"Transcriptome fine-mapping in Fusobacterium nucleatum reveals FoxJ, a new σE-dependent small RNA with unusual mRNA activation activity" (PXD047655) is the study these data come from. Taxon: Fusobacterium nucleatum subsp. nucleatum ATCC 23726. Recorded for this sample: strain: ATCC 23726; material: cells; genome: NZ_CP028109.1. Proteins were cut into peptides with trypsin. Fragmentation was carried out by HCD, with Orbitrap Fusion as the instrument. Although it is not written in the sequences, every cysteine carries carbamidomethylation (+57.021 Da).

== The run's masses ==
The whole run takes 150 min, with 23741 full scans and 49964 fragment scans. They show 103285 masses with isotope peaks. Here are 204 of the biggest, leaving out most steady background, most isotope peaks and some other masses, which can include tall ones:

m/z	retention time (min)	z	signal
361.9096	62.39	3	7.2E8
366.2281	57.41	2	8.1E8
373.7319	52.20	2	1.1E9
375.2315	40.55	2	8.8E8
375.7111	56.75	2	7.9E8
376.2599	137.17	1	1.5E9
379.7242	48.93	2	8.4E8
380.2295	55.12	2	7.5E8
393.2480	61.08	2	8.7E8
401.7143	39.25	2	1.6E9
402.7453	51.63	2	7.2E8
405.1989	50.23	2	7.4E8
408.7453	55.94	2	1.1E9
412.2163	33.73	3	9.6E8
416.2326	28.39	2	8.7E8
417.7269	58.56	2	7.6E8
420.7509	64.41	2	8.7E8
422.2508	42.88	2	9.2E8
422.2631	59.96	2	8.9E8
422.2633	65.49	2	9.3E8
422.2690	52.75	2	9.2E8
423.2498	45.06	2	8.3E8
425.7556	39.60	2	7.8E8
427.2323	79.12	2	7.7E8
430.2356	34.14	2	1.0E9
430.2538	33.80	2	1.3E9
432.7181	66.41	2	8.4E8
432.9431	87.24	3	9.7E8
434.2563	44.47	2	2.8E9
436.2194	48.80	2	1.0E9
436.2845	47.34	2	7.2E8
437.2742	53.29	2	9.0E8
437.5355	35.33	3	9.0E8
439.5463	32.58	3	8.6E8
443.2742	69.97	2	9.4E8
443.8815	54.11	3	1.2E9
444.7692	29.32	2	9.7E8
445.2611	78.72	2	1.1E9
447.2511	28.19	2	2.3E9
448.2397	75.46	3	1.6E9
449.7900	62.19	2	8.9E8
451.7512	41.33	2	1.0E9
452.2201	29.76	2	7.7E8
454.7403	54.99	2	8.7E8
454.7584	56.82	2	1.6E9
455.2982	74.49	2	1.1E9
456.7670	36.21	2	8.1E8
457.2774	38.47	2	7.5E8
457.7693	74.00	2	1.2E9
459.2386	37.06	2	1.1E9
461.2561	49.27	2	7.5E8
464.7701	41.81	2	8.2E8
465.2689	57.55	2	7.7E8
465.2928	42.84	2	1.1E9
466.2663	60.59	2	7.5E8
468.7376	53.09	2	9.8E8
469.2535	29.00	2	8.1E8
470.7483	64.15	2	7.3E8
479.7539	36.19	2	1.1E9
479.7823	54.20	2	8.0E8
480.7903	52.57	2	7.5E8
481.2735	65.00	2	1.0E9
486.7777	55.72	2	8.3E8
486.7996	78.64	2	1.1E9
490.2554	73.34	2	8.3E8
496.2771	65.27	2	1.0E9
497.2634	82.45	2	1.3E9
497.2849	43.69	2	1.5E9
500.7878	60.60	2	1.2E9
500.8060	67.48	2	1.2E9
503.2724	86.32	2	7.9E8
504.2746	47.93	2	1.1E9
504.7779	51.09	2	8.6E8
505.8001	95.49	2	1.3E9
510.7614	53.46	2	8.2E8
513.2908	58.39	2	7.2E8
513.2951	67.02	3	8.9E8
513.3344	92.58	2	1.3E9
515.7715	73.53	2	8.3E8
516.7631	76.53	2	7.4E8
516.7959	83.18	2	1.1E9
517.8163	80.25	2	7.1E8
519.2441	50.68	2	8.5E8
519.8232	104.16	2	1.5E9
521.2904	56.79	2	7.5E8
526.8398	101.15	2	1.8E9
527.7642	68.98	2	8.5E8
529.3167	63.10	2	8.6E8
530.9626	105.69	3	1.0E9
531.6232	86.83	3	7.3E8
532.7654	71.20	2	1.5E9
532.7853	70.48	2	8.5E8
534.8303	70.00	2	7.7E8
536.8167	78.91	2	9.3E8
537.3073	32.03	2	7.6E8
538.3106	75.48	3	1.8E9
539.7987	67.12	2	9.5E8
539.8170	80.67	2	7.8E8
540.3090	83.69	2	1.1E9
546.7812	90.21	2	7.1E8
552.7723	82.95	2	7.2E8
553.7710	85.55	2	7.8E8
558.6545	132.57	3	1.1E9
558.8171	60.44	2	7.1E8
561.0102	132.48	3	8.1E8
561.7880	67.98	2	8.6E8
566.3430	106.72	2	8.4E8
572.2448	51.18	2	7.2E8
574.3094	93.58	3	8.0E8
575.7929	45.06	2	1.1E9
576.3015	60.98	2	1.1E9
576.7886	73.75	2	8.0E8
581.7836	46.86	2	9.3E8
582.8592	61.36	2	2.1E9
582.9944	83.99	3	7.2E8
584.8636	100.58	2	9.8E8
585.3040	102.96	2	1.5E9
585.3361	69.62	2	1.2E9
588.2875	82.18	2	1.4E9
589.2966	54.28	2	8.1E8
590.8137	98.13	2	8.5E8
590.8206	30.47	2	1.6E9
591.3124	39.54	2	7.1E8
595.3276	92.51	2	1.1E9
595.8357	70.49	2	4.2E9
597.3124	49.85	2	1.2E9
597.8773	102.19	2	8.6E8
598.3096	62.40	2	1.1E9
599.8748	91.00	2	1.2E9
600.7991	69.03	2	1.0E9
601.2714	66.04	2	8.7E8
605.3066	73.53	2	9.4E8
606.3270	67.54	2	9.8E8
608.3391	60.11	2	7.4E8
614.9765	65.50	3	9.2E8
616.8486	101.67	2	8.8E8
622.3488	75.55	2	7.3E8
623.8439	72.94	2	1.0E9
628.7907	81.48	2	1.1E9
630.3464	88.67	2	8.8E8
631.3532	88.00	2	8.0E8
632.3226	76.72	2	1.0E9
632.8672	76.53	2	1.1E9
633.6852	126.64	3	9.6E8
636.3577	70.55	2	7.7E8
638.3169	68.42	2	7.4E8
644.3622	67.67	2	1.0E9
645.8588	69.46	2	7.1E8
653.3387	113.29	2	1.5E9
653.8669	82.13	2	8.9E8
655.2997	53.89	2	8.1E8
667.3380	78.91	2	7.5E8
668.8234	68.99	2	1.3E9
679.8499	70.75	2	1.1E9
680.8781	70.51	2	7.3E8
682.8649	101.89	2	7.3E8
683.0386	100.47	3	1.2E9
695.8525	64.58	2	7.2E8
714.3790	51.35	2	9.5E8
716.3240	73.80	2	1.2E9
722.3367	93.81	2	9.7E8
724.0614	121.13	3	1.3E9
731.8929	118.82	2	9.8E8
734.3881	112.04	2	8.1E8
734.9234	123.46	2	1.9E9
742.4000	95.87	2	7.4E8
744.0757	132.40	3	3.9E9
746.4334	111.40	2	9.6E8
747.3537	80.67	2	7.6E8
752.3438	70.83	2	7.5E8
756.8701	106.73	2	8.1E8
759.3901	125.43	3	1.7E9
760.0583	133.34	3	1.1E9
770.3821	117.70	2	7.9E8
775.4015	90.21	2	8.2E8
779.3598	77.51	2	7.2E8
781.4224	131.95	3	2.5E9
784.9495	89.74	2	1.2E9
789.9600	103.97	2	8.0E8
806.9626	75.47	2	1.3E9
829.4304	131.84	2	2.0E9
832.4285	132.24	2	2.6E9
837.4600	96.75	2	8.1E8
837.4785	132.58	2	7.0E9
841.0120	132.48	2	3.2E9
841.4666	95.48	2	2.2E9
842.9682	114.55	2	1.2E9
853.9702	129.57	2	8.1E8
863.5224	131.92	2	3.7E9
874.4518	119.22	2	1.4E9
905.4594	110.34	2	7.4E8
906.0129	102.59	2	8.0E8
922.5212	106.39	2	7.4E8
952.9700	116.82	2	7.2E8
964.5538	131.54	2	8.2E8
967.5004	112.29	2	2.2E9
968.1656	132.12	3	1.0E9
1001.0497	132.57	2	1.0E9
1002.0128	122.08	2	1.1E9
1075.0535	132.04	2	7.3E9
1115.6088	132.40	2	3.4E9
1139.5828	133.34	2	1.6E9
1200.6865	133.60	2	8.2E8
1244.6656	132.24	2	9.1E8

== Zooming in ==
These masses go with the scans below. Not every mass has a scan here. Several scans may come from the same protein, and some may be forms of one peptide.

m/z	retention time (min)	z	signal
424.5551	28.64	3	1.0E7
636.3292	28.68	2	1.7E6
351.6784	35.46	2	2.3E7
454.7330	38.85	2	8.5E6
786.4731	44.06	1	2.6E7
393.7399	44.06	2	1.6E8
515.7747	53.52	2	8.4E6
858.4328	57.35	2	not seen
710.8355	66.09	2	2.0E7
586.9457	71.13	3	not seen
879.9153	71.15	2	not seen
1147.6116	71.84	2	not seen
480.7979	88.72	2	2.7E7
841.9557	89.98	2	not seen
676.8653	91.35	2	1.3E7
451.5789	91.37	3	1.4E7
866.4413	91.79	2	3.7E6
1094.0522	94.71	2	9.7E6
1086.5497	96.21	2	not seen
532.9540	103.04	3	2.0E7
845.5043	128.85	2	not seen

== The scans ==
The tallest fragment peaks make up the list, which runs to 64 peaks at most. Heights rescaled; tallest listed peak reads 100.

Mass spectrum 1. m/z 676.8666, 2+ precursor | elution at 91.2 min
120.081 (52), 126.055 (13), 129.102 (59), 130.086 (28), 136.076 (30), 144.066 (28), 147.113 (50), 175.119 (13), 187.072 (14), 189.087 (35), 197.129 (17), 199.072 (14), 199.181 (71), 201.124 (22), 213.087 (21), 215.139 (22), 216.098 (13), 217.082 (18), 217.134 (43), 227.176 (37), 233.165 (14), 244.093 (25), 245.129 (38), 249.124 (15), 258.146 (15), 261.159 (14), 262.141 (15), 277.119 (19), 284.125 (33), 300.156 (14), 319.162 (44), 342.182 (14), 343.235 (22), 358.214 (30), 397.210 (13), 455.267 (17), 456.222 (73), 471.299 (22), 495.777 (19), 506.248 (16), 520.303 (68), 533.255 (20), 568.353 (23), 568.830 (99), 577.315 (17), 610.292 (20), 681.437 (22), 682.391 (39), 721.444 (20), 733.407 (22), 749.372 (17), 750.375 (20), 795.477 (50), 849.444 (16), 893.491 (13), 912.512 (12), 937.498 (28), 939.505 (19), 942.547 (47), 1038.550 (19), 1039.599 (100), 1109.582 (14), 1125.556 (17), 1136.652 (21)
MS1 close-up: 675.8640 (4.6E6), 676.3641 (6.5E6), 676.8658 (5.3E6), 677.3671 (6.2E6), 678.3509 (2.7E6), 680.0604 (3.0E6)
Best match: DTPPFLLLHGDK (confidence 0.99)
From: BD-FAE-like domain-containing protein (HMPREF0397_0856, D5RCC1)
Annotated peaks:
120.081  immonium F
129.102  y(1)-H2O
130.086  y(1)-NH3
147.113  y(1)
189.087  a(2)
199.072  b(2)-H2O
199.181  int. LL-CO
217.082  b(2)
217.134  int. PF-CO
227.176  int. LL
233.165  int. FL-CO
245.129  int. PF
261.159  int. FL
262.141  y(2)
319.162  y(3)
342.182  int. PPF
358.214  int. PFL
455.267  int. PPFL
456.222  y(4)
471.299  int. PFLL
520.303  y(9)^2
568.353  int. PPFLL
568.830  y(10)^2
681.437  int. PPFLLL
682.391  y(6)
721.444  int. PFLLLH
795.477  y(7)
942.547  y(8)
1039.599  y(9)
1136.652  y(10)

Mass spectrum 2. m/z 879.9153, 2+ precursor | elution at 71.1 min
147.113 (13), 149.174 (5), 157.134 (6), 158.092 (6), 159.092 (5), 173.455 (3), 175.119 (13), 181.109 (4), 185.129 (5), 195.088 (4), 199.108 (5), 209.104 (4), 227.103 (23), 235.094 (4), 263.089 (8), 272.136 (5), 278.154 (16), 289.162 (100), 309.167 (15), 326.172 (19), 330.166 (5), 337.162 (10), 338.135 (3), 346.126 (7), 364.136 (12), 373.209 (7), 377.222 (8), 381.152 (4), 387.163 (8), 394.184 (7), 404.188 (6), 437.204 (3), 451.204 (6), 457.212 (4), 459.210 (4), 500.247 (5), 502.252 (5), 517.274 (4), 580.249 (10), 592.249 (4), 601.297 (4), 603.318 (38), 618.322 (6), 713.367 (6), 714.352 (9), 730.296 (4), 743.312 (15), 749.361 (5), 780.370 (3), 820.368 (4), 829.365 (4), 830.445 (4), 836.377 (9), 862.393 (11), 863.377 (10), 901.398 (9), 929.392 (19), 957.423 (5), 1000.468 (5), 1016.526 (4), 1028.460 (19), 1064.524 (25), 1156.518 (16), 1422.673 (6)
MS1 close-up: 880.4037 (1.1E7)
Best match: GAAHGGEYWVQPEVMK (confidence 0.99)
From: BD-FAE-like domain-containing protein (HMPREF0397_0856, D5RCC1)
Annotated peaks:
147.113  y(1)
159.092  immonium W
278.154  y(2)
309.167  a(4)
326.172  int. PEV
337.162  b(4)
377.222  y(3)
381.152  int. HGGE
394.184  b(5)
451.204  b(6)
457.212  int. PEVM
500.247  y(8)-NH3^2
580.249  b(7)
603.318  y(5)
713.367  y(6)-H2O
714.352  y(6)-NH3
743.312  b(8)
780.370  y(13)^2
830.445  y(7)
901.398  a(9)
929.392  b(9)
1000.468  a(10)
1016.526  y(8)
1028.460  b(10)
1156.518  b(11)
1422.673  y(12)

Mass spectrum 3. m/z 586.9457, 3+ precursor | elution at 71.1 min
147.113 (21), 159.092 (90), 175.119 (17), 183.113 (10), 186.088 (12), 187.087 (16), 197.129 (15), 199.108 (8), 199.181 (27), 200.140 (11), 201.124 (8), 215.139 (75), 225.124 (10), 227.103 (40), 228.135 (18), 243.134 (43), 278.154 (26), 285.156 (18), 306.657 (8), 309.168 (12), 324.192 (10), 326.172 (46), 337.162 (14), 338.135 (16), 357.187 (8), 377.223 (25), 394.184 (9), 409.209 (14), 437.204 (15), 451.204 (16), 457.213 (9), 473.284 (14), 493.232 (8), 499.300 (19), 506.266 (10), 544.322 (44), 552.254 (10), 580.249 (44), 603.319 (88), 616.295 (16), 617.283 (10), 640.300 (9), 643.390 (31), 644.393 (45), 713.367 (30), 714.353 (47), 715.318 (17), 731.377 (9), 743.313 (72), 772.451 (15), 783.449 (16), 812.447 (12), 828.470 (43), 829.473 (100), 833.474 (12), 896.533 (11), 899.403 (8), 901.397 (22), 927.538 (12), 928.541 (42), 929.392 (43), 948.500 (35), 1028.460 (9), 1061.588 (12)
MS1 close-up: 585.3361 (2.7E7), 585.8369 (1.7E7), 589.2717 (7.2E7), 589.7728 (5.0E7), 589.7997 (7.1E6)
The same neutral mass as scan 2, in a different charge state and at about the same time. Shared peaks include scan 2's b(7), b(8), b(9), b(10), y(1), y(2), y(3) and y(5).
Best match: GAAHGGEYWVQPEVMK (confidence 0.99)
From: BD-FAE-like domain-containing protein (HMPREF0397_0856, D5RCC1)
Annotated peaks:
147.113  y(1)
159.092  immonium W
278.154  y(2)
309.168  a(4)
326.172  int. PEV
337.162  b(4)
357.187  y(6)-H2O^2
377.223  y(3)
394.184  b(5)
451.204  b(6)
457.213  int. PEVM
506.266  y(4)
552.254  a(7)
580.249  b(7)
603.319  y(5)
713.367  y(6)-H2O
714.353  y(6)-NH3
715.318  a(8)
731.377  y(6)
743.313  b(8)
901.397  a(9)
929.392  b(9)
1028.460  b(10)

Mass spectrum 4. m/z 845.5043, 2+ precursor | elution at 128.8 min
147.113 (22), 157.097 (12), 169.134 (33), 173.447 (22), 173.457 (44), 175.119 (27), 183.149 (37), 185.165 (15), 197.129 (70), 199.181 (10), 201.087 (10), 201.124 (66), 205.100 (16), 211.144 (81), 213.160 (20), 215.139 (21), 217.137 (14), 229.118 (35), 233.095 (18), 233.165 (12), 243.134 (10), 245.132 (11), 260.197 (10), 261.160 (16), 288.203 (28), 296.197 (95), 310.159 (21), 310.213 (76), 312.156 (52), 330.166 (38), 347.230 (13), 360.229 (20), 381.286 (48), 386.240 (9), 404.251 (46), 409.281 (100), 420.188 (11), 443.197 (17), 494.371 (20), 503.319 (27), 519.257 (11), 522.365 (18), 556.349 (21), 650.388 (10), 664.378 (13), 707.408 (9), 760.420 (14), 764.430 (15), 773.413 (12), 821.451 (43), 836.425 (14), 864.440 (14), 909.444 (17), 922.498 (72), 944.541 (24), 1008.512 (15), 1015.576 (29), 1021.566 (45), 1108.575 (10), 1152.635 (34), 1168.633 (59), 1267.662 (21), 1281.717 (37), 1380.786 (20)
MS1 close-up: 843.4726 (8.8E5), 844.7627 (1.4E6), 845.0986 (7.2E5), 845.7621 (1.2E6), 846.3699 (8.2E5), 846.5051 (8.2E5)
Best match: LPVVLFVTGGGFVGSLK (confidence 0.99)
From: BD-FAE-like domain-containing protein (HMPREF0397_0856, D5RCC1)
Annotated peaks:
147.113  y(1)
157.097  int. VG
169.134  int. PV-CO
183.149  a(2)
185.165  int. VL-CO
197.129  int. PV
201.124  int. VT
211.144  b(2)
213.160  int. VL
233.165  int. LF-CO
260.197  y(2)
261.160  int. LF
296.197  int. PVV
310.213  b(3)
347.230  y(3)
360.229  int. VLF
381.286  a(4)
386.240  y(4)-H2O
404.251  y(4)
409.281  b(4)
494.371  a(5)
503.319  y(5)
522.365  b(5)
556.349  int. PVVLF
650.388  y(6)
707.408  y(7)
764.430  y(8)
821.451  y(9)
922.498  y(10)
1021.566  y(11)
1168.633  y(12)
1281.717  y(13)
1380.786  y(14)

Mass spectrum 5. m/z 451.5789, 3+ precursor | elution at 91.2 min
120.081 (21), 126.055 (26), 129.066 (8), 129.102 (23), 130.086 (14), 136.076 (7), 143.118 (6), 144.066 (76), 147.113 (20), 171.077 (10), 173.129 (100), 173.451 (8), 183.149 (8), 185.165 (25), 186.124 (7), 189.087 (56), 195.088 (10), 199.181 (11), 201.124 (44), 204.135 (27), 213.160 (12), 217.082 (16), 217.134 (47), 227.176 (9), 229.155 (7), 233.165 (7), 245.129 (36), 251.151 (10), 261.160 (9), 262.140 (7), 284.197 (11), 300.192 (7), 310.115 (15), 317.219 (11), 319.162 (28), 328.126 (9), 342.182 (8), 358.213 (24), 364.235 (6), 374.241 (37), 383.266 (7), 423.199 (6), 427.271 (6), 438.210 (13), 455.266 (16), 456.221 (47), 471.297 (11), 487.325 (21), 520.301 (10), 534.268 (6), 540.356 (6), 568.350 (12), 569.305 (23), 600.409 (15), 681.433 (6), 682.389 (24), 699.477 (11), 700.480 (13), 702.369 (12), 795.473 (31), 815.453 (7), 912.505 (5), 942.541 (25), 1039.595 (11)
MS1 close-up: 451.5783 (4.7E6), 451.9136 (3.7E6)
The same neutral mass as scan 1, at another charge and at about the same time. The peaks in common include scan 1's y(2), y(3), y(4), y(6), y(7), y(8), y(9) and y(9)^2.
Best match: DTPPFLLLHGDK (confidence 0.99)
From: BD-FAE-like domain-containing protein (HMPREF0397_0856, D5RCC1)
Annotated peaks:
120.081  immonium F
129.102  y(1)-H2O
130.086  y(1)-NH3
147.113  y(1)
189.087  a(2)
217.082  b(2)
262.140  y(2)
310.115  int. HGD
319.162  y(3)
342.182  int. PPF
358.213  int. PFL
364.235  int. LLH
423.199  int. LHGD
438.210  y(4)-H2O
455.266  int. PPFL
456.221  y(4)
471.297  int. PFLL
487.325  int. FLLL
520.301  y(9)^2
568.350  int. PPFLL
569.305  y(5)
681.433  int. PPFLLL
682.389  y(6)
795.473  y(7)
942.541  y(8)
1039.595  y(9)

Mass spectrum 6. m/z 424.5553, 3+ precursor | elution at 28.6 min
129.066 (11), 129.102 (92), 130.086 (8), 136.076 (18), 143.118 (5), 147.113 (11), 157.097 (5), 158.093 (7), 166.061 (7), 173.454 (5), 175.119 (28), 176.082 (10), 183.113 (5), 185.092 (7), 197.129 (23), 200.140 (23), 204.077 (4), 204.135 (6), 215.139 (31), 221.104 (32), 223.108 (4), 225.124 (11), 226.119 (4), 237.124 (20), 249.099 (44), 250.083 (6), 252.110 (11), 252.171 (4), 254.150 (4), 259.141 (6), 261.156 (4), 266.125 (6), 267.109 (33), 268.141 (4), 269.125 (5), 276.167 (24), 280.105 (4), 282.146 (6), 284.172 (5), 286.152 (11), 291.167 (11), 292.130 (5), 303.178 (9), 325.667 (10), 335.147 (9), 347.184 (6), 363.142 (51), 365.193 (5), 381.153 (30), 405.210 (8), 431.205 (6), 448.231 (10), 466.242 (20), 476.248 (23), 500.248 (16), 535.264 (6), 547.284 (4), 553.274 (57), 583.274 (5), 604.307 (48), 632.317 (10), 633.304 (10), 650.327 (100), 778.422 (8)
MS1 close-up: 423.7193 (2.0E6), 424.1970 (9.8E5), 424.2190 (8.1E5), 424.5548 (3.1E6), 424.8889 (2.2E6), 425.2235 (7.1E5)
Best match: EHNIKPSYQR (confidence 0.99)
From: Transcriptional regulator, Fur family (fur, D5RF72)
Annotated peaks:
136.076  immonium Y
157.097  int. PS-CO
158.093  y(1)-NH3
175.119  y(1)
185.092  int. PS
249.099  b(2)-H2O
252.110  int. HN
267.109  b(2)
286.152  y(2)-NH3
292.130  int. YQ
303.178  y(2)
325.667  y(5)^2
363.142  b(3)-H2O
365.193  int. HNI
381.153  b(3)
448.231  y(3)-H2O
466.242  y(3)
535.264  y(4)-H2O
553.274  y(4)
632.317  y(5)-H2O
633.304  y(5)-NH3
650.327  y(5)
778.422  y(6)
Apparently also in the isolation window: EIGAAETR [z=2] - y(2) 276.167, y(3) 405.210, y(4) 476.248, y(5) 547.284, y(6) 604.307

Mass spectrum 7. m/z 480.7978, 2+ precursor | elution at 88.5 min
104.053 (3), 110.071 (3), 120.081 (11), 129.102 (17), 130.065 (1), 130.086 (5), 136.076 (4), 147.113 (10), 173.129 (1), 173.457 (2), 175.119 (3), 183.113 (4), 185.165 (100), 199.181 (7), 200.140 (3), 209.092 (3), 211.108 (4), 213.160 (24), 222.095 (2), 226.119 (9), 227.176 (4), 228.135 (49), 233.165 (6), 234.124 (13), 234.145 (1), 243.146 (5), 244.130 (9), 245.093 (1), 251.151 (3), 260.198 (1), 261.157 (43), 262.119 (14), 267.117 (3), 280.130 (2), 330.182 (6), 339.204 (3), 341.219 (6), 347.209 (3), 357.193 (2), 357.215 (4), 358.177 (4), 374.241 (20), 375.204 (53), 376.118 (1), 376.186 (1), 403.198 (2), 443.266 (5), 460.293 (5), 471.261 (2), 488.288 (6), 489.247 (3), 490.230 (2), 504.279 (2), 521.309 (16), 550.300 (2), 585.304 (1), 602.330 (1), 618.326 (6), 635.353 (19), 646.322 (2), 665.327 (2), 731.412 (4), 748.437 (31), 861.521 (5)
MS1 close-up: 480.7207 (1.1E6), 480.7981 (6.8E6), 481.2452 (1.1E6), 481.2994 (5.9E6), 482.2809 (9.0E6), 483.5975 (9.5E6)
Best match: VIINFLNK (confidence 0.99)
From: BD-FAE-like domain-containing protein (HMPREF0397_0856, D5RCC1)
Annotated peaks:
120.081  immonium F
129.102  y(1)-H2O
130.086  y(1)-NH3
147.113  y(1)
185.165  a(2)
199.181  int. II-CO
200.140  int. IN-CO
213.160  b(2)
227.176  int. II
228.135  int. IN
234.124  int. NF-CO
243.146  y(2)-H2O
244.130  y(2)-NH3
261.157  y(2)
262.119  int. NF
341.219  int. IIN
357.215  y(3)-NH3
374.241  y(3)
375.204  int. INF
488.288  int. IINF
489.247  int. NFLN
504.279  y(4)-NH3
521.309  y(4)
618.326  y(5)-NH3
635.353  y(5)
731.412  y(6)-NH3
748.437  y(6)
861.521  y(7)

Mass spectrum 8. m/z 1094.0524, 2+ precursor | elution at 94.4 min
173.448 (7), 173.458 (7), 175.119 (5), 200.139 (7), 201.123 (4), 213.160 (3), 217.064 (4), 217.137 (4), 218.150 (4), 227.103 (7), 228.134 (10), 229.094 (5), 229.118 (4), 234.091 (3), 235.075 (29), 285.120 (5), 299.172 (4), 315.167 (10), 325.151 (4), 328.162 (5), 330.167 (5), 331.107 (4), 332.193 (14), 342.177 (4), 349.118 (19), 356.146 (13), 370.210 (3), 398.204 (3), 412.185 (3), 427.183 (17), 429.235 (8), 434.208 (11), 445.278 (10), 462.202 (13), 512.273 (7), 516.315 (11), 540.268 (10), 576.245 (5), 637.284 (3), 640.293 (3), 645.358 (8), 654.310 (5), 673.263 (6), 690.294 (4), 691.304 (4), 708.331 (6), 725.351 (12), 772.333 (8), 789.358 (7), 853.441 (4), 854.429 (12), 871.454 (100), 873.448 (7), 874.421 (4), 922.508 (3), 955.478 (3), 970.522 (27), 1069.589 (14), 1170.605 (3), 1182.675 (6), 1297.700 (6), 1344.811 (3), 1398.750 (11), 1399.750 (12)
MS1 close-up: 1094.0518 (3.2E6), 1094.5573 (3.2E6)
Best match: M(+15.99)SNINNVTDIVVPEEALNAK (confidence 0.99)
From: Lipoprotein (HMPREF0397_0888, D5RCF3)
Annotated peaks:
200.139  y(2)-H2O
201.123  y(2)-NH3
213.160  int. IV
217.064  b(2)-H2O
218.150  y(2)
227.103  int. PE
228.134  int. NI
229.094  int. NN
229.118  int. DI
235.075  b(2)
285.120  b(3)-CH4SO
299.172  int. ALN
315.167  y(3)-NH3
328.162  int. NNV
330.167  int. TDI
331.107  b(3)-H2O
332.193  y(3)
342.177  int. NIN
349.118  b(3)
356.146  int. PEE
370.210  int. ALNA
398.204  b(4)-CH4SO
427.183  int. PEEA
429.235  int. VTDI
434.208  a(4)
445.278  y(4)
462.202  b(4)
516.315  y(5)
540.268  int. PEEAL
576.245  b(5)
645.358  y(6)
654.310  int. PEEALN
673.263  b(6)-NH3
690.294  b(6)
772.333  b(7)-NH3
789.358  b(7)
853.441  y(8)-H2O
854.429  y(8)-NH3
871.454  y(8)
970.522  y(9)
1069.589  y(10)
1182.675  y(11)
1297.700  y(12)
1398.750  y(13)
1399.750  y(13) M+1

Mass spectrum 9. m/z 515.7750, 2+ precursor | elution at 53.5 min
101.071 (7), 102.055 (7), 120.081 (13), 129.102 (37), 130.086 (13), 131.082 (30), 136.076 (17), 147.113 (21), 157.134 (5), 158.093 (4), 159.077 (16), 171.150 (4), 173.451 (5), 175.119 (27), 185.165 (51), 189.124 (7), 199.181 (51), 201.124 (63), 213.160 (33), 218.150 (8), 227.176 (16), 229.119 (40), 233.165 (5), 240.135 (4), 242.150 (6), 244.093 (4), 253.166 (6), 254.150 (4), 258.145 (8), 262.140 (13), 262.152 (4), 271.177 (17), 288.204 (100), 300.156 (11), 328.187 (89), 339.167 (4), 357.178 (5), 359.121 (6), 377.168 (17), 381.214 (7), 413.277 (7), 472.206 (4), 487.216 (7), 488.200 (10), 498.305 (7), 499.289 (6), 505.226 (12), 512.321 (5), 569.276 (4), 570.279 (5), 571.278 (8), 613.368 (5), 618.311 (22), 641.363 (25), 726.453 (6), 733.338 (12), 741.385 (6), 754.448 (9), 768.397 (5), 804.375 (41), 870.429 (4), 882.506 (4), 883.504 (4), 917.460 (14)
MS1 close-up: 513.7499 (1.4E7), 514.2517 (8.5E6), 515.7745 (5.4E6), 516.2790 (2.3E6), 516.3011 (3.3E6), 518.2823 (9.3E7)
Best match: ILADIQDDK (confidence 0.99)
From: Addiction module toxin, RelE/StbE family (HMPREF0397_0748, D5RC13)
Annotated peaks:
101.071  immonium Q
129.102  y(1)-H2O
130.086  y(1)-NH3
147.113  y(1)
199.181  a(2)
227.176  b(2)
262.140  y(2)
300.156  int. LAD
357.178  int. DIQ
359.121  int. QDD
377.168  y(3)
472.206  int. DIQD
487.216  y(4)-H2O
488.200  y(4)-NH3
505.226  y(4)
618.311  y(5)
733.338  y(6)
804.375  y(7)
917.460  y(8)
Apparently also in the isolation window: LRIEELQK [z=2] - b(4) 512.321, b(5) 641.363, b(6) 754.448, b(7) 882.506

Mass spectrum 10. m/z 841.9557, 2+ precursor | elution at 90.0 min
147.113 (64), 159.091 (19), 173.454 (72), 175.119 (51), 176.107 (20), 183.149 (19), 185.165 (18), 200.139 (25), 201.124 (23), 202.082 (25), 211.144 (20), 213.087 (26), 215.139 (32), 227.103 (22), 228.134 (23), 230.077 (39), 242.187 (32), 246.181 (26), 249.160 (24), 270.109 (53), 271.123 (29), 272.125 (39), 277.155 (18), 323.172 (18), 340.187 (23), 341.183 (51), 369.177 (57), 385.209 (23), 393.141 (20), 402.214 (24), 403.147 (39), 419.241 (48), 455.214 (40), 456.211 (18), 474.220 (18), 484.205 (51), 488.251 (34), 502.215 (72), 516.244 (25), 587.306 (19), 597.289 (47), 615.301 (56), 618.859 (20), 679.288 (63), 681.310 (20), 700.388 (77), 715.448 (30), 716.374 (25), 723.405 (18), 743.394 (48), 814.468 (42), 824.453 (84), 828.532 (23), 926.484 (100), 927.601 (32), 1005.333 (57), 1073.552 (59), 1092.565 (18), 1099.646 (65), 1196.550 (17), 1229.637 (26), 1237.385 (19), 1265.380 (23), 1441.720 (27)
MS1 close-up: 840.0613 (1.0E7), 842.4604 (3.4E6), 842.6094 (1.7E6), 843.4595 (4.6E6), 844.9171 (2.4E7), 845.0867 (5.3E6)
Best match: KIPN(+0.98)GVFPEPLEDVK (confidence 0.90)
From: BD-FAE-like domain-containing protein (HMPREF0397_0856, D5RCC1)
Annotated peaks:
147.113  y(1)
242.187  b(2)
246.181  y(2)
700.388  y(6)
926.484  y(8)
1073.552  y(9)
1229.637  y(11)
1441.720  y(13)

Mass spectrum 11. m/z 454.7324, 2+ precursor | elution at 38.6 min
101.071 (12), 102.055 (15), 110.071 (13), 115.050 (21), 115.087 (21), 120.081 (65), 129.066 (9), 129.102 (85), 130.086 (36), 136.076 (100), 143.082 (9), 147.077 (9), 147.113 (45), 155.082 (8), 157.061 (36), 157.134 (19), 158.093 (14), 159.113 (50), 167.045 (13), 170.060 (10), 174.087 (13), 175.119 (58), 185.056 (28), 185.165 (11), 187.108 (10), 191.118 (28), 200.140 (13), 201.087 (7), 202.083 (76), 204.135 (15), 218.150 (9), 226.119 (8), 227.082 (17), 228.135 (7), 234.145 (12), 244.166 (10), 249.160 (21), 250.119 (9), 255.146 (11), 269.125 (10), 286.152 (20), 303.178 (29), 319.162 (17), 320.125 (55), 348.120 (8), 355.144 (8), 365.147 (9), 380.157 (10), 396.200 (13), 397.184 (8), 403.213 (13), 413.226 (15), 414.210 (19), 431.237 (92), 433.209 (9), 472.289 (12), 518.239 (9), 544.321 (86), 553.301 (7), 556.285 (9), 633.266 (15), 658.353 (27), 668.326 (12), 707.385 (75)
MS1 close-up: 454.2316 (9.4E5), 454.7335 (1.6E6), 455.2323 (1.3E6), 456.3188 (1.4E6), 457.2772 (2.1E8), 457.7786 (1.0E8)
Best match: SNYLQQR (confidence 0.99)
From: BD-FAE-like domain-containing protein (HMPREF0397_0856, D5RCC1)
Annotated peaks:
101.071  immonium Q
136.076  immonium Y
158.093  y(1)-NH3
174.087  a(2)
175.119  y(1)
185.056  b(2)-NH3
202.083  b(2)
286.152  y(2)-NH3
303.178  y(2)
348.120  b(3)-NH3
365.147  b(3)
413.226  y(3)-H2O
414.210  y(3)-NH3
431.237  y(3)
544.321  y(4)
707.385  y(5)

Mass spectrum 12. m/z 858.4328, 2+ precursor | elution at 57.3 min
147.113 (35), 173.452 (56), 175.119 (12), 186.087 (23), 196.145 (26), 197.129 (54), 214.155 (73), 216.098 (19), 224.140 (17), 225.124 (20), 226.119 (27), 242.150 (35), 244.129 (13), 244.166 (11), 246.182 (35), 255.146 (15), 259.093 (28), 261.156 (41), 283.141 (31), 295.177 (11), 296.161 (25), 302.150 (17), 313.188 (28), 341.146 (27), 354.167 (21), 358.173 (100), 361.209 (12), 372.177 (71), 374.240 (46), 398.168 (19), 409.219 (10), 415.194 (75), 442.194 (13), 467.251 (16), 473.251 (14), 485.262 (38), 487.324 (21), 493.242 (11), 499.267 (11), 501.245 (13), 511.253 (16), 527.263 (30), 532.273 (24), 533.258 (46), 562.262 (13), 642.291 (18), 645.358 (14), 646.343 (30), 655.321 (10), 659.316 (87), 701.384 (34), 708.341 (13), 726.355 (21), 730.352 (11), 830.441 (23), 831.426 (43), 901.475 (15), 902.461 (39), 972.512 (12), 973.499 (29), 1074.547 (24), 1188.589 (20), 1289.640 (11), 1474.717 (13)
Best match: QLANTNTAAGQIGN(+0.98)DVK (confidence 0.95)
From: Lipoprotein (HMPREF0397_0888, D5RCF3)
Annotated peaks:
147.113  y(1)
214.155  a(2)
224.140  b(2)-H2O
225.124  b(2)-NH3
226.119  int. TAA-H2O
242.150  b(2)
244.129  int. TAA
246.182  y(2)
295.177  b(3)-H2O
296.161  b(3)-NH3
313.188  b(3)
358.173  int. NTAA
361.209  y(3)
409.219  b(4)-H2O
511.253  b(5)-NH3
533.258  y(5)
646.343  y(6)
831.426  y(8)
902.461  y(9)
973.499  y(10)
1074.547  y(11)
1188.589  y(12)
1289.640  y(13)
1474.717  y(15)

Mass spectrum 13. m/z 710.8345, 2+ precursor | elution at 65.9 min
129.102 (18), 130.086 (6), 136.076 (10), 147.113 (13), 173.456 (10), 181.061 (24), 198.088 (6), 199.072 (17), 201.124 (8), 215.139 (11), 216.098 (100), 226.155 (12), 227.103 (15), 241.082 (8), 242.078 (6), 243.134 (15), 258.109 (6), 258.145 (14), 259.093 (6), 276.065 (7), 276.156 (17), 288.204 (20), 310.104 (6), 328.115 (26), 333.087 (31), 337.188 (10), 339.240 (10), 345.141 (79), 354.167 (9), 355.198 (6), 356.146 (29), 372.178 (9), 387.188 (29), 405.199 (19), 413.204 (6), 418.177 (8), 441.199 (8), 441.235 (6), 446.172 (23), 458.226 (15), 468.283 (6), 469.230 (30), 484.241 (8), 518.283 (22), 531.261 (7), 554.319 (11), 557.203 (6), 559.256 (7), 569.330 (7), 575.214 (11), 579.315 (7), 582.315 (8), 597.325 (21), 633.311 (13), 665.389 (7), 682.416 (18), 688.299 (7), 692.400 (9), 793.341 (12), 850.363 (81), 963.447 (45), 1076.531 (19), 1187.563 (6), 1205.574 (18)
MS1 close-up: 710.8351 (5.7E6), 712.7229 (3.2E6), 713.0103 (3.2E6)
Best match: SQELLGCDIEEK (confidence 0.99)
From: Transcriptional regulator, Fur family (fur, D5RF72)
Annotated peaks:
129.102  y(1)-H2O
130.086  y(1)-NH3
147.113  y(1)
198.088  b(2)-H2O
199.072  b(2)-NH3
215.139  int. EL-CO
216.098  b(2)
241.082  int. EE-H2O
243.134  int. EL
258.109  int. QE
258.145  y(2)-H2O
259.093  int. EE
276.065  int. CD
276.156  y(2)
328.115  b(3)-NH3
333.087  int. GCD
345.141  b(3)
354.167  int. IEE-H2O
372.178  int. IEE
387.188  y(3)-H2O
405.199  y(3)
441.199  b(4)-NH3
446.172  int. LGCD
458.226  b(4)
518.283  y(4)
633.311  y(5)
793.341  y(6)
850.363  y(7)
963.447  y(8)
1076.531  y(9)
1187.563  y(10)-H2O
1205.574  y(10)

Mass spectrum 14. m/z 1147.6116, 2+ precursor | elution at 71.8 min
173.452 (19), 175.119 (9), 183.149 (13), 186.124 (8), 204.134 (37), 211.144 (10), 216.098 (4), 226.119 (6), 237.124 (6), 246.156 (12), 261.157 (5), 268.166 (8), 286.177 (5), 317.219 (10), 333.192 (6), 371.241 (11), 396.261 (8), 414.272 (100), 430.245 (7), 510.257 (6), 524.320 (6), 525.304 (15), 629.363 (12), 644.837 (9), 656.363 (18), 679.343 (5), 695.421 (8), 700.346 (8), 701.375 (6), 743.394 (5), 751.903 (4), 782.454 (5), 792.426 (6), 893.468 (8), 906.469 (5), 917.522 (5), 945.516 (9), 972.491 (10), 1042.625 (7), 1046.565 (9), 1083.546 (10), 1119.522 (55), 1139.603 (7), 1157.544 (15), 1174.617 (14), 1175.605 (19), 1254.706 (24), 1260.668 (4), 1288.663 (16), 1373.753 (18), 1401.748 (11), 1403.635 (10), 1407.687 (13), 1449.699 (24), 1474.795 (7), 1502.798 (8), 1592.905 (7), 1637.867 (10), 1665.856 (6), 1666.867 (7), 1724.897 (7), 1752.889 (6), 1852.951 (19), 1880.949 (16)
Best match: LTRPQVSYTQNITYSQPLGK (confidence 0.99)
From: BD-FAE-like domain-containing protein (HMPREF0397_0856, D5RCC1)
Annotated peaks:
183.149  int. PL-CO
186.124  y(2)-H2O
204.134  y(2)
211.144  int. PL
216.098  int. SQ
226.119  int. PQ
268.166  int. PLG
317.219  y(3)
371.241  b(3)
396.261  y(4)-H2O
414.272  y(4)
525.304  y(5)-NH3
629.363  y(6)
644.837  b(11)^2
695.421  b(6)
701.375  b(12)^2
743.394  b(13)-NH3^2
751.903  b(13)^2
782.454  b(7)
792.426  y(7)
893.468  y(8)
917.522  a(8)
945.516  b(8)
1046.565  b(9)
1174.617  b(10)
1260.668  a(11)
1288.663  b(11)
1373.753  a(12)
1401.748  b(12)
1474.795  a(13)
1502.798  b(13)
1637.867  a(14)
1665.856  b(14)
1666.867  b(14) M+1
1724.897  a(15)
1752.889  b(15)
1852.951  a(16)
1880.949  b(16)

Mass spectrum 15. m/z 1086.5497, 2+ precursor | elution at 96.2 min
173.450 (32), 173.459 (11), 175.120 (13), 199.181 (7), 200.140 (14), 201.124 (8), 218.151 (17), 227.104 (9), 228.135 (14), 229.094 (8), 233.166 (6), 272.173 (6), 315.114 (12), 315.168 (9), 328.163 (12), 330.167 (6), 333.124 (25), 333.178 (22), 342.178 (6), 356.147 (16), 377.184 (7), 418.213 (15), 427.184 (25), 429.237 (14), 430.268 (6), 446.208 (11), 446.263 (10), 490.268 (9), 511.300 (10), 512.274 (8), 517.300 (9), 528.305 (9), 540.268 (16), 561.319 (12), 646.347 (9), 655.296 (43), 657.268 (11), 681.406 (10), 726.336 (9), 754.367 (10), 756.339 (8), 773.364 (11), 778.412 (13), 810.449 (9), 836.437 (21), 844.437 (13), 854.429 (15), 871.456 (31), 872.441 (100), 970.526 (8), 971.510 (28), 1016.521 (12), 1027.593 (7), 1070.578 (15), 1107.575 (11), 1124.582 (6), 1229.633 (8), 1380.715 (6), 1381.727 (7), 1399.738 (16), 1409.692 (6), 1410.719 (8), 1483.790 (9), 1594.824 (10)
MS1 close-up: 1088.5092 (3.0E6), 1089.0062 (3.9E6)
Best match: MSNINNVTDIVVPEEALN(+0.98)AK (confidence 0.99)
From: Lipoprotein (HMPREF0397_0888, D5RCF3)
Annotated peaks:
200.140  y(2)-H2O
201.124  y(2)-NH3
218.151  y(2)
227.104  int. PE
228.135  int. NI
229.094  int. NN
315.114  b(3)-H2O
315.168  y(3)-H2O
328.163  int. NNV
330.167  int. TDI
333.124  b(3)
333.178  y(3)
342.178  int. NIN
356.147  int. PEE
418.213  a(4)
427.184  int. PEEA
429.237  y(4)-NH3
446.208  b(4)
446.263  y(4)
517.300  y(5)
540.268  int. PEEAL
646.347  y(6)
655.296  int. PEEALN(+0.98)
657.268  b(6)-NH3
756.339  b(7)-NH3
773.364  b(7)
854.429  y(8)-H2O
872.441  y(8)
971.510  y(9)
1070.578  y(10)
1381.727  y(13)-H2O
1399.738  y(13)

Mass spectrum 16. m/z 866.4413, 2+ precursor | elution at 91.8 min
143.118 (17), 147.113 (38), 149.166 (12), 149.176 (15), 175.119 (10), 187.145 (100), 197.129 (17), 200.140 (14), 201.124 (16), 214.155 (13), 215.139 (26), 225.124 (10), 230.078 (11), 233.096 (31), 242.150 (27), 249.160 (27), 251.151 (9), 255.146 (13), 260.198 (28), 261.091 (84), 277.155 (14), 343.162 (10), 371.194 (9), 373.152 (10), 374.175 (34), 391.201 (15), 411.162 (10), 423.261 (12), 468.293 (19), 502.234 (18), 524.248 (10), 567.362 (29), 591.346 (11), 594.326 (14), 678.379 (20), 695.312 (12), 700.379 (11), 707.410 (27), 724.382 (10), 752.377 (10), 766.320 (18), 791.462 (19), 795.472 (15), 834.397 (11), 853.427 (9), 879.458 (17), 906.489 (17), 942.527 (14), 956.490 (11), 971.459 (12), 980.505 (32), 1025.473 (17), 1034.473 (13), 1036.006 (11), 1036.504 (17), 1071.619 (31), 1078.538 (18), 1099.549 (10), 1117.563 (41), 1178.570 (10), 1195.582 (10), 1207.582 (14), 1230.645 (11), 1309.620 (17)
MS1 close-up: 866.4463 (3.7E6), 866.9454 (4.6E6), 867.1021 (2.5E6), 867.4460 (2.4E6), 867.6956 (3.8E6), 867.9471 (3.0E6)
Best match: MELQLHTGDIGNYLK (confidence 0.99)
From: Transcriptional regulator, Fur family (fur, D5RF72)
Annotated peaks:
147.113  y(1)
233.096  a(2)
260.198  y(2)
261.091  b(2)
343.162  int. GDIG
371.194  int. ELQ
374.175  b(3)
391.201  int. NYL
411.162  int. HTGD
423.261  y(3)
502.234  b(4)
594.326  y(5)
707.410  y(6)
724.382  a(6)
752.377  b(6)
853.427  b(7)
879.458  y(8)
980.505  y(9)
1025.473  b(9)
1099.549  y(10)-H2O
1117.563  y(10)
1195.582  b(11)
1230.645  y(11)
1309.620  b(12)

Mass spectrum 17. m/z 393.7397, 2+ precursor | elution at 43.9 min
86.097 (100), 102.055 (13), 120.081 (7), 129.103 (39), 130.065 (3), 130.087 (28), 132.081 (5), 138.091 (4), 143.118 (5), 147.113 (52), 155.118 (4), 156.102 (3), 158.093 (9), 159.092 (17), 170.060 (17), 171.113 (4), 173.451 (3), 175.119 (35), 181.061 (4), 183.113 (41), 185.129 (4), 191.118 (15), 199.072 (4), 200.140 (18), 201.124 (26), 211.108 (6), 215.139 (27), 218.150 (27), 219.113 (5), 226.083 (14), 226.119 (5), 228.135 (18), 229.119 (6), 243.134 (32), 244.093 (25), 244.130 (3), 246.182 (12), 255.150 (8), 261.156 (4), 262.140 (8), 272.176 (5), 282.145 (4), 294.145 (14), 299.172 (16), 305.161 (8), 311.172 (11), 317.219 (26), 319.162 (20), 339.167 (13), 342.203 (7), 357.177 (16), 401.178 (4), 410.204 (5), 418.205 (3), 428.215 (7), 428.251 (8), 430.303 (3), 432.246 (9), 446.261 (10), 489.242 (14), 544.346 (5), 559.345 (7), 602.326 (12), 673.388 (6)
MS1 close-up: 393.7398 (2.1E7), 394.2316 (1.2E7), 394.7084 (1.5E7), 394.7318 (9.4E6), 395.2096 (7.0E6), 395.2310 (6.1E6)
Best match: IENIAVK (confidence 0.95)
From: Lipoprotein (HMPREF0397_0888, D5RCF3)
Annotated peaks:
86.097  immonium L/I
102.055  immonium E
129.103  y(1)-H2O
130.087  y(1)-NH3
147.113  y(1)
215.139  a(2)
243.134  b(2)
246.182  y(2)
299.172  int. NIA
317.219  y(3)
339.167  b(3)-H2O
357.177  b(3)
428.215  int. ENIA
430.303  y(4)
544.346  y(5)
673.388  y(6)

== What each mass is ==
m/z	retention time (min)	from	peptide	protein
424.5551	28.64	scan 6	EHNIKPSYQR	fur
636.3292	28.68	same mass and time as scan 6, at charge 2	EHNIKPSYQR	fur
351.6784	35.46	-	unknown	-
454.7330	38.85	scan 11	SNYLQQR	BD-FAE-like domain-containing protein (D5RCC1)
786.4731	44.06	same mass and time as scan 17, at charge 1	IENIAVK	Lipoprotein (D5RCF3)
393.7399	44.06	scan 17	IENIAVK	Lipoprotein (D5RCF3)
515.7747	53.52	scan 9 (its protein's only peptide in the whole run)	ILADIQDDK	Addiction module toxin, RelE/StbE family (D5RC13) (rests on one peptide)
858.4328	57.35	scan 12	QLANTNTAAGQIGN(+0.98)DVK	Lipoprotein (D5RCF3)
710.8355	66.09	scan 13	SQELLGCDIEEK	fur
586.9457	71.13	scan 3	GAAHGGEYWVQPEVMK	BD-FAE-like domain-containing protein (D5RCC1)
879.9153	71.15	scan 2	GAAHGGEYWVQPEVMK	BD-FAE-like domain-containing protein (D5RCC1)
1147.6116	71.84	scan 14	LTRPQVSYTQNITYSQPLGK	BD-FAE-like domain-containing protein (D5RCC1)
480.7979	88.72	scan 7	VIINFLNK	BD-FAE-like domain-containing protein (D5RCC1)
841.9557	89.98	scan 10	KIPN(+0.98)GVFPEPLEDVK	BD-FAE-like domain-containing protein (D5RCC1)
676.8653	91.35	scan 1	DTPPFLLLHGDK	BD-FAE-like domain-containing protein (D5RCC1)
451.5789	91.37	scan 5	DTPPFLLLHGDK	BD-FAE-like domain-containing protein (D5RCC1)
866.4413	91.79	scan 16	MELQLHTGDIGNYLK	fur
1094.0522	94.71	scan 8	M(+15.99)SNINNVTDIVVPEEALNAK	Lipoprotein (D5RCF3)
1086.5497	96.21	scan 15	MSNINNVTDIVVPEEALN(+0.98)AK	Lipoprotein (D5RCF3)
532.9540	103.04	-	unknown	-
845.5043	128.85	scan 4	LPVVLFVTGGGFVGSLK	BD-FAE-like domain-containing protein (D5RCC1)

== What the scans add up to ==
- Scans 1, 2, 3, 4, 5, 7, 10, 11 and 14: 7 peptides of BD-FAE-like domain-containing protein (HMPREF0397_0856, D5RCC1). These scans cover residues 30-49, 69-92, 109-123, 248-259 and 289-312 of its 316 residues.
- Scans 6, 13 and 16: 3 peptides of Transcriptional regulator, Fur family (fur, D5RF72). These scans cover residues 1-25 and 115-126 of its 142 residues.
- Scans 8, 12, 15 and 17: 3 peptides of Lipoprotein (HMPREF0397_0888, D5RCF3). These scans cover residues 175-198 and 232-251 of its 256 residues.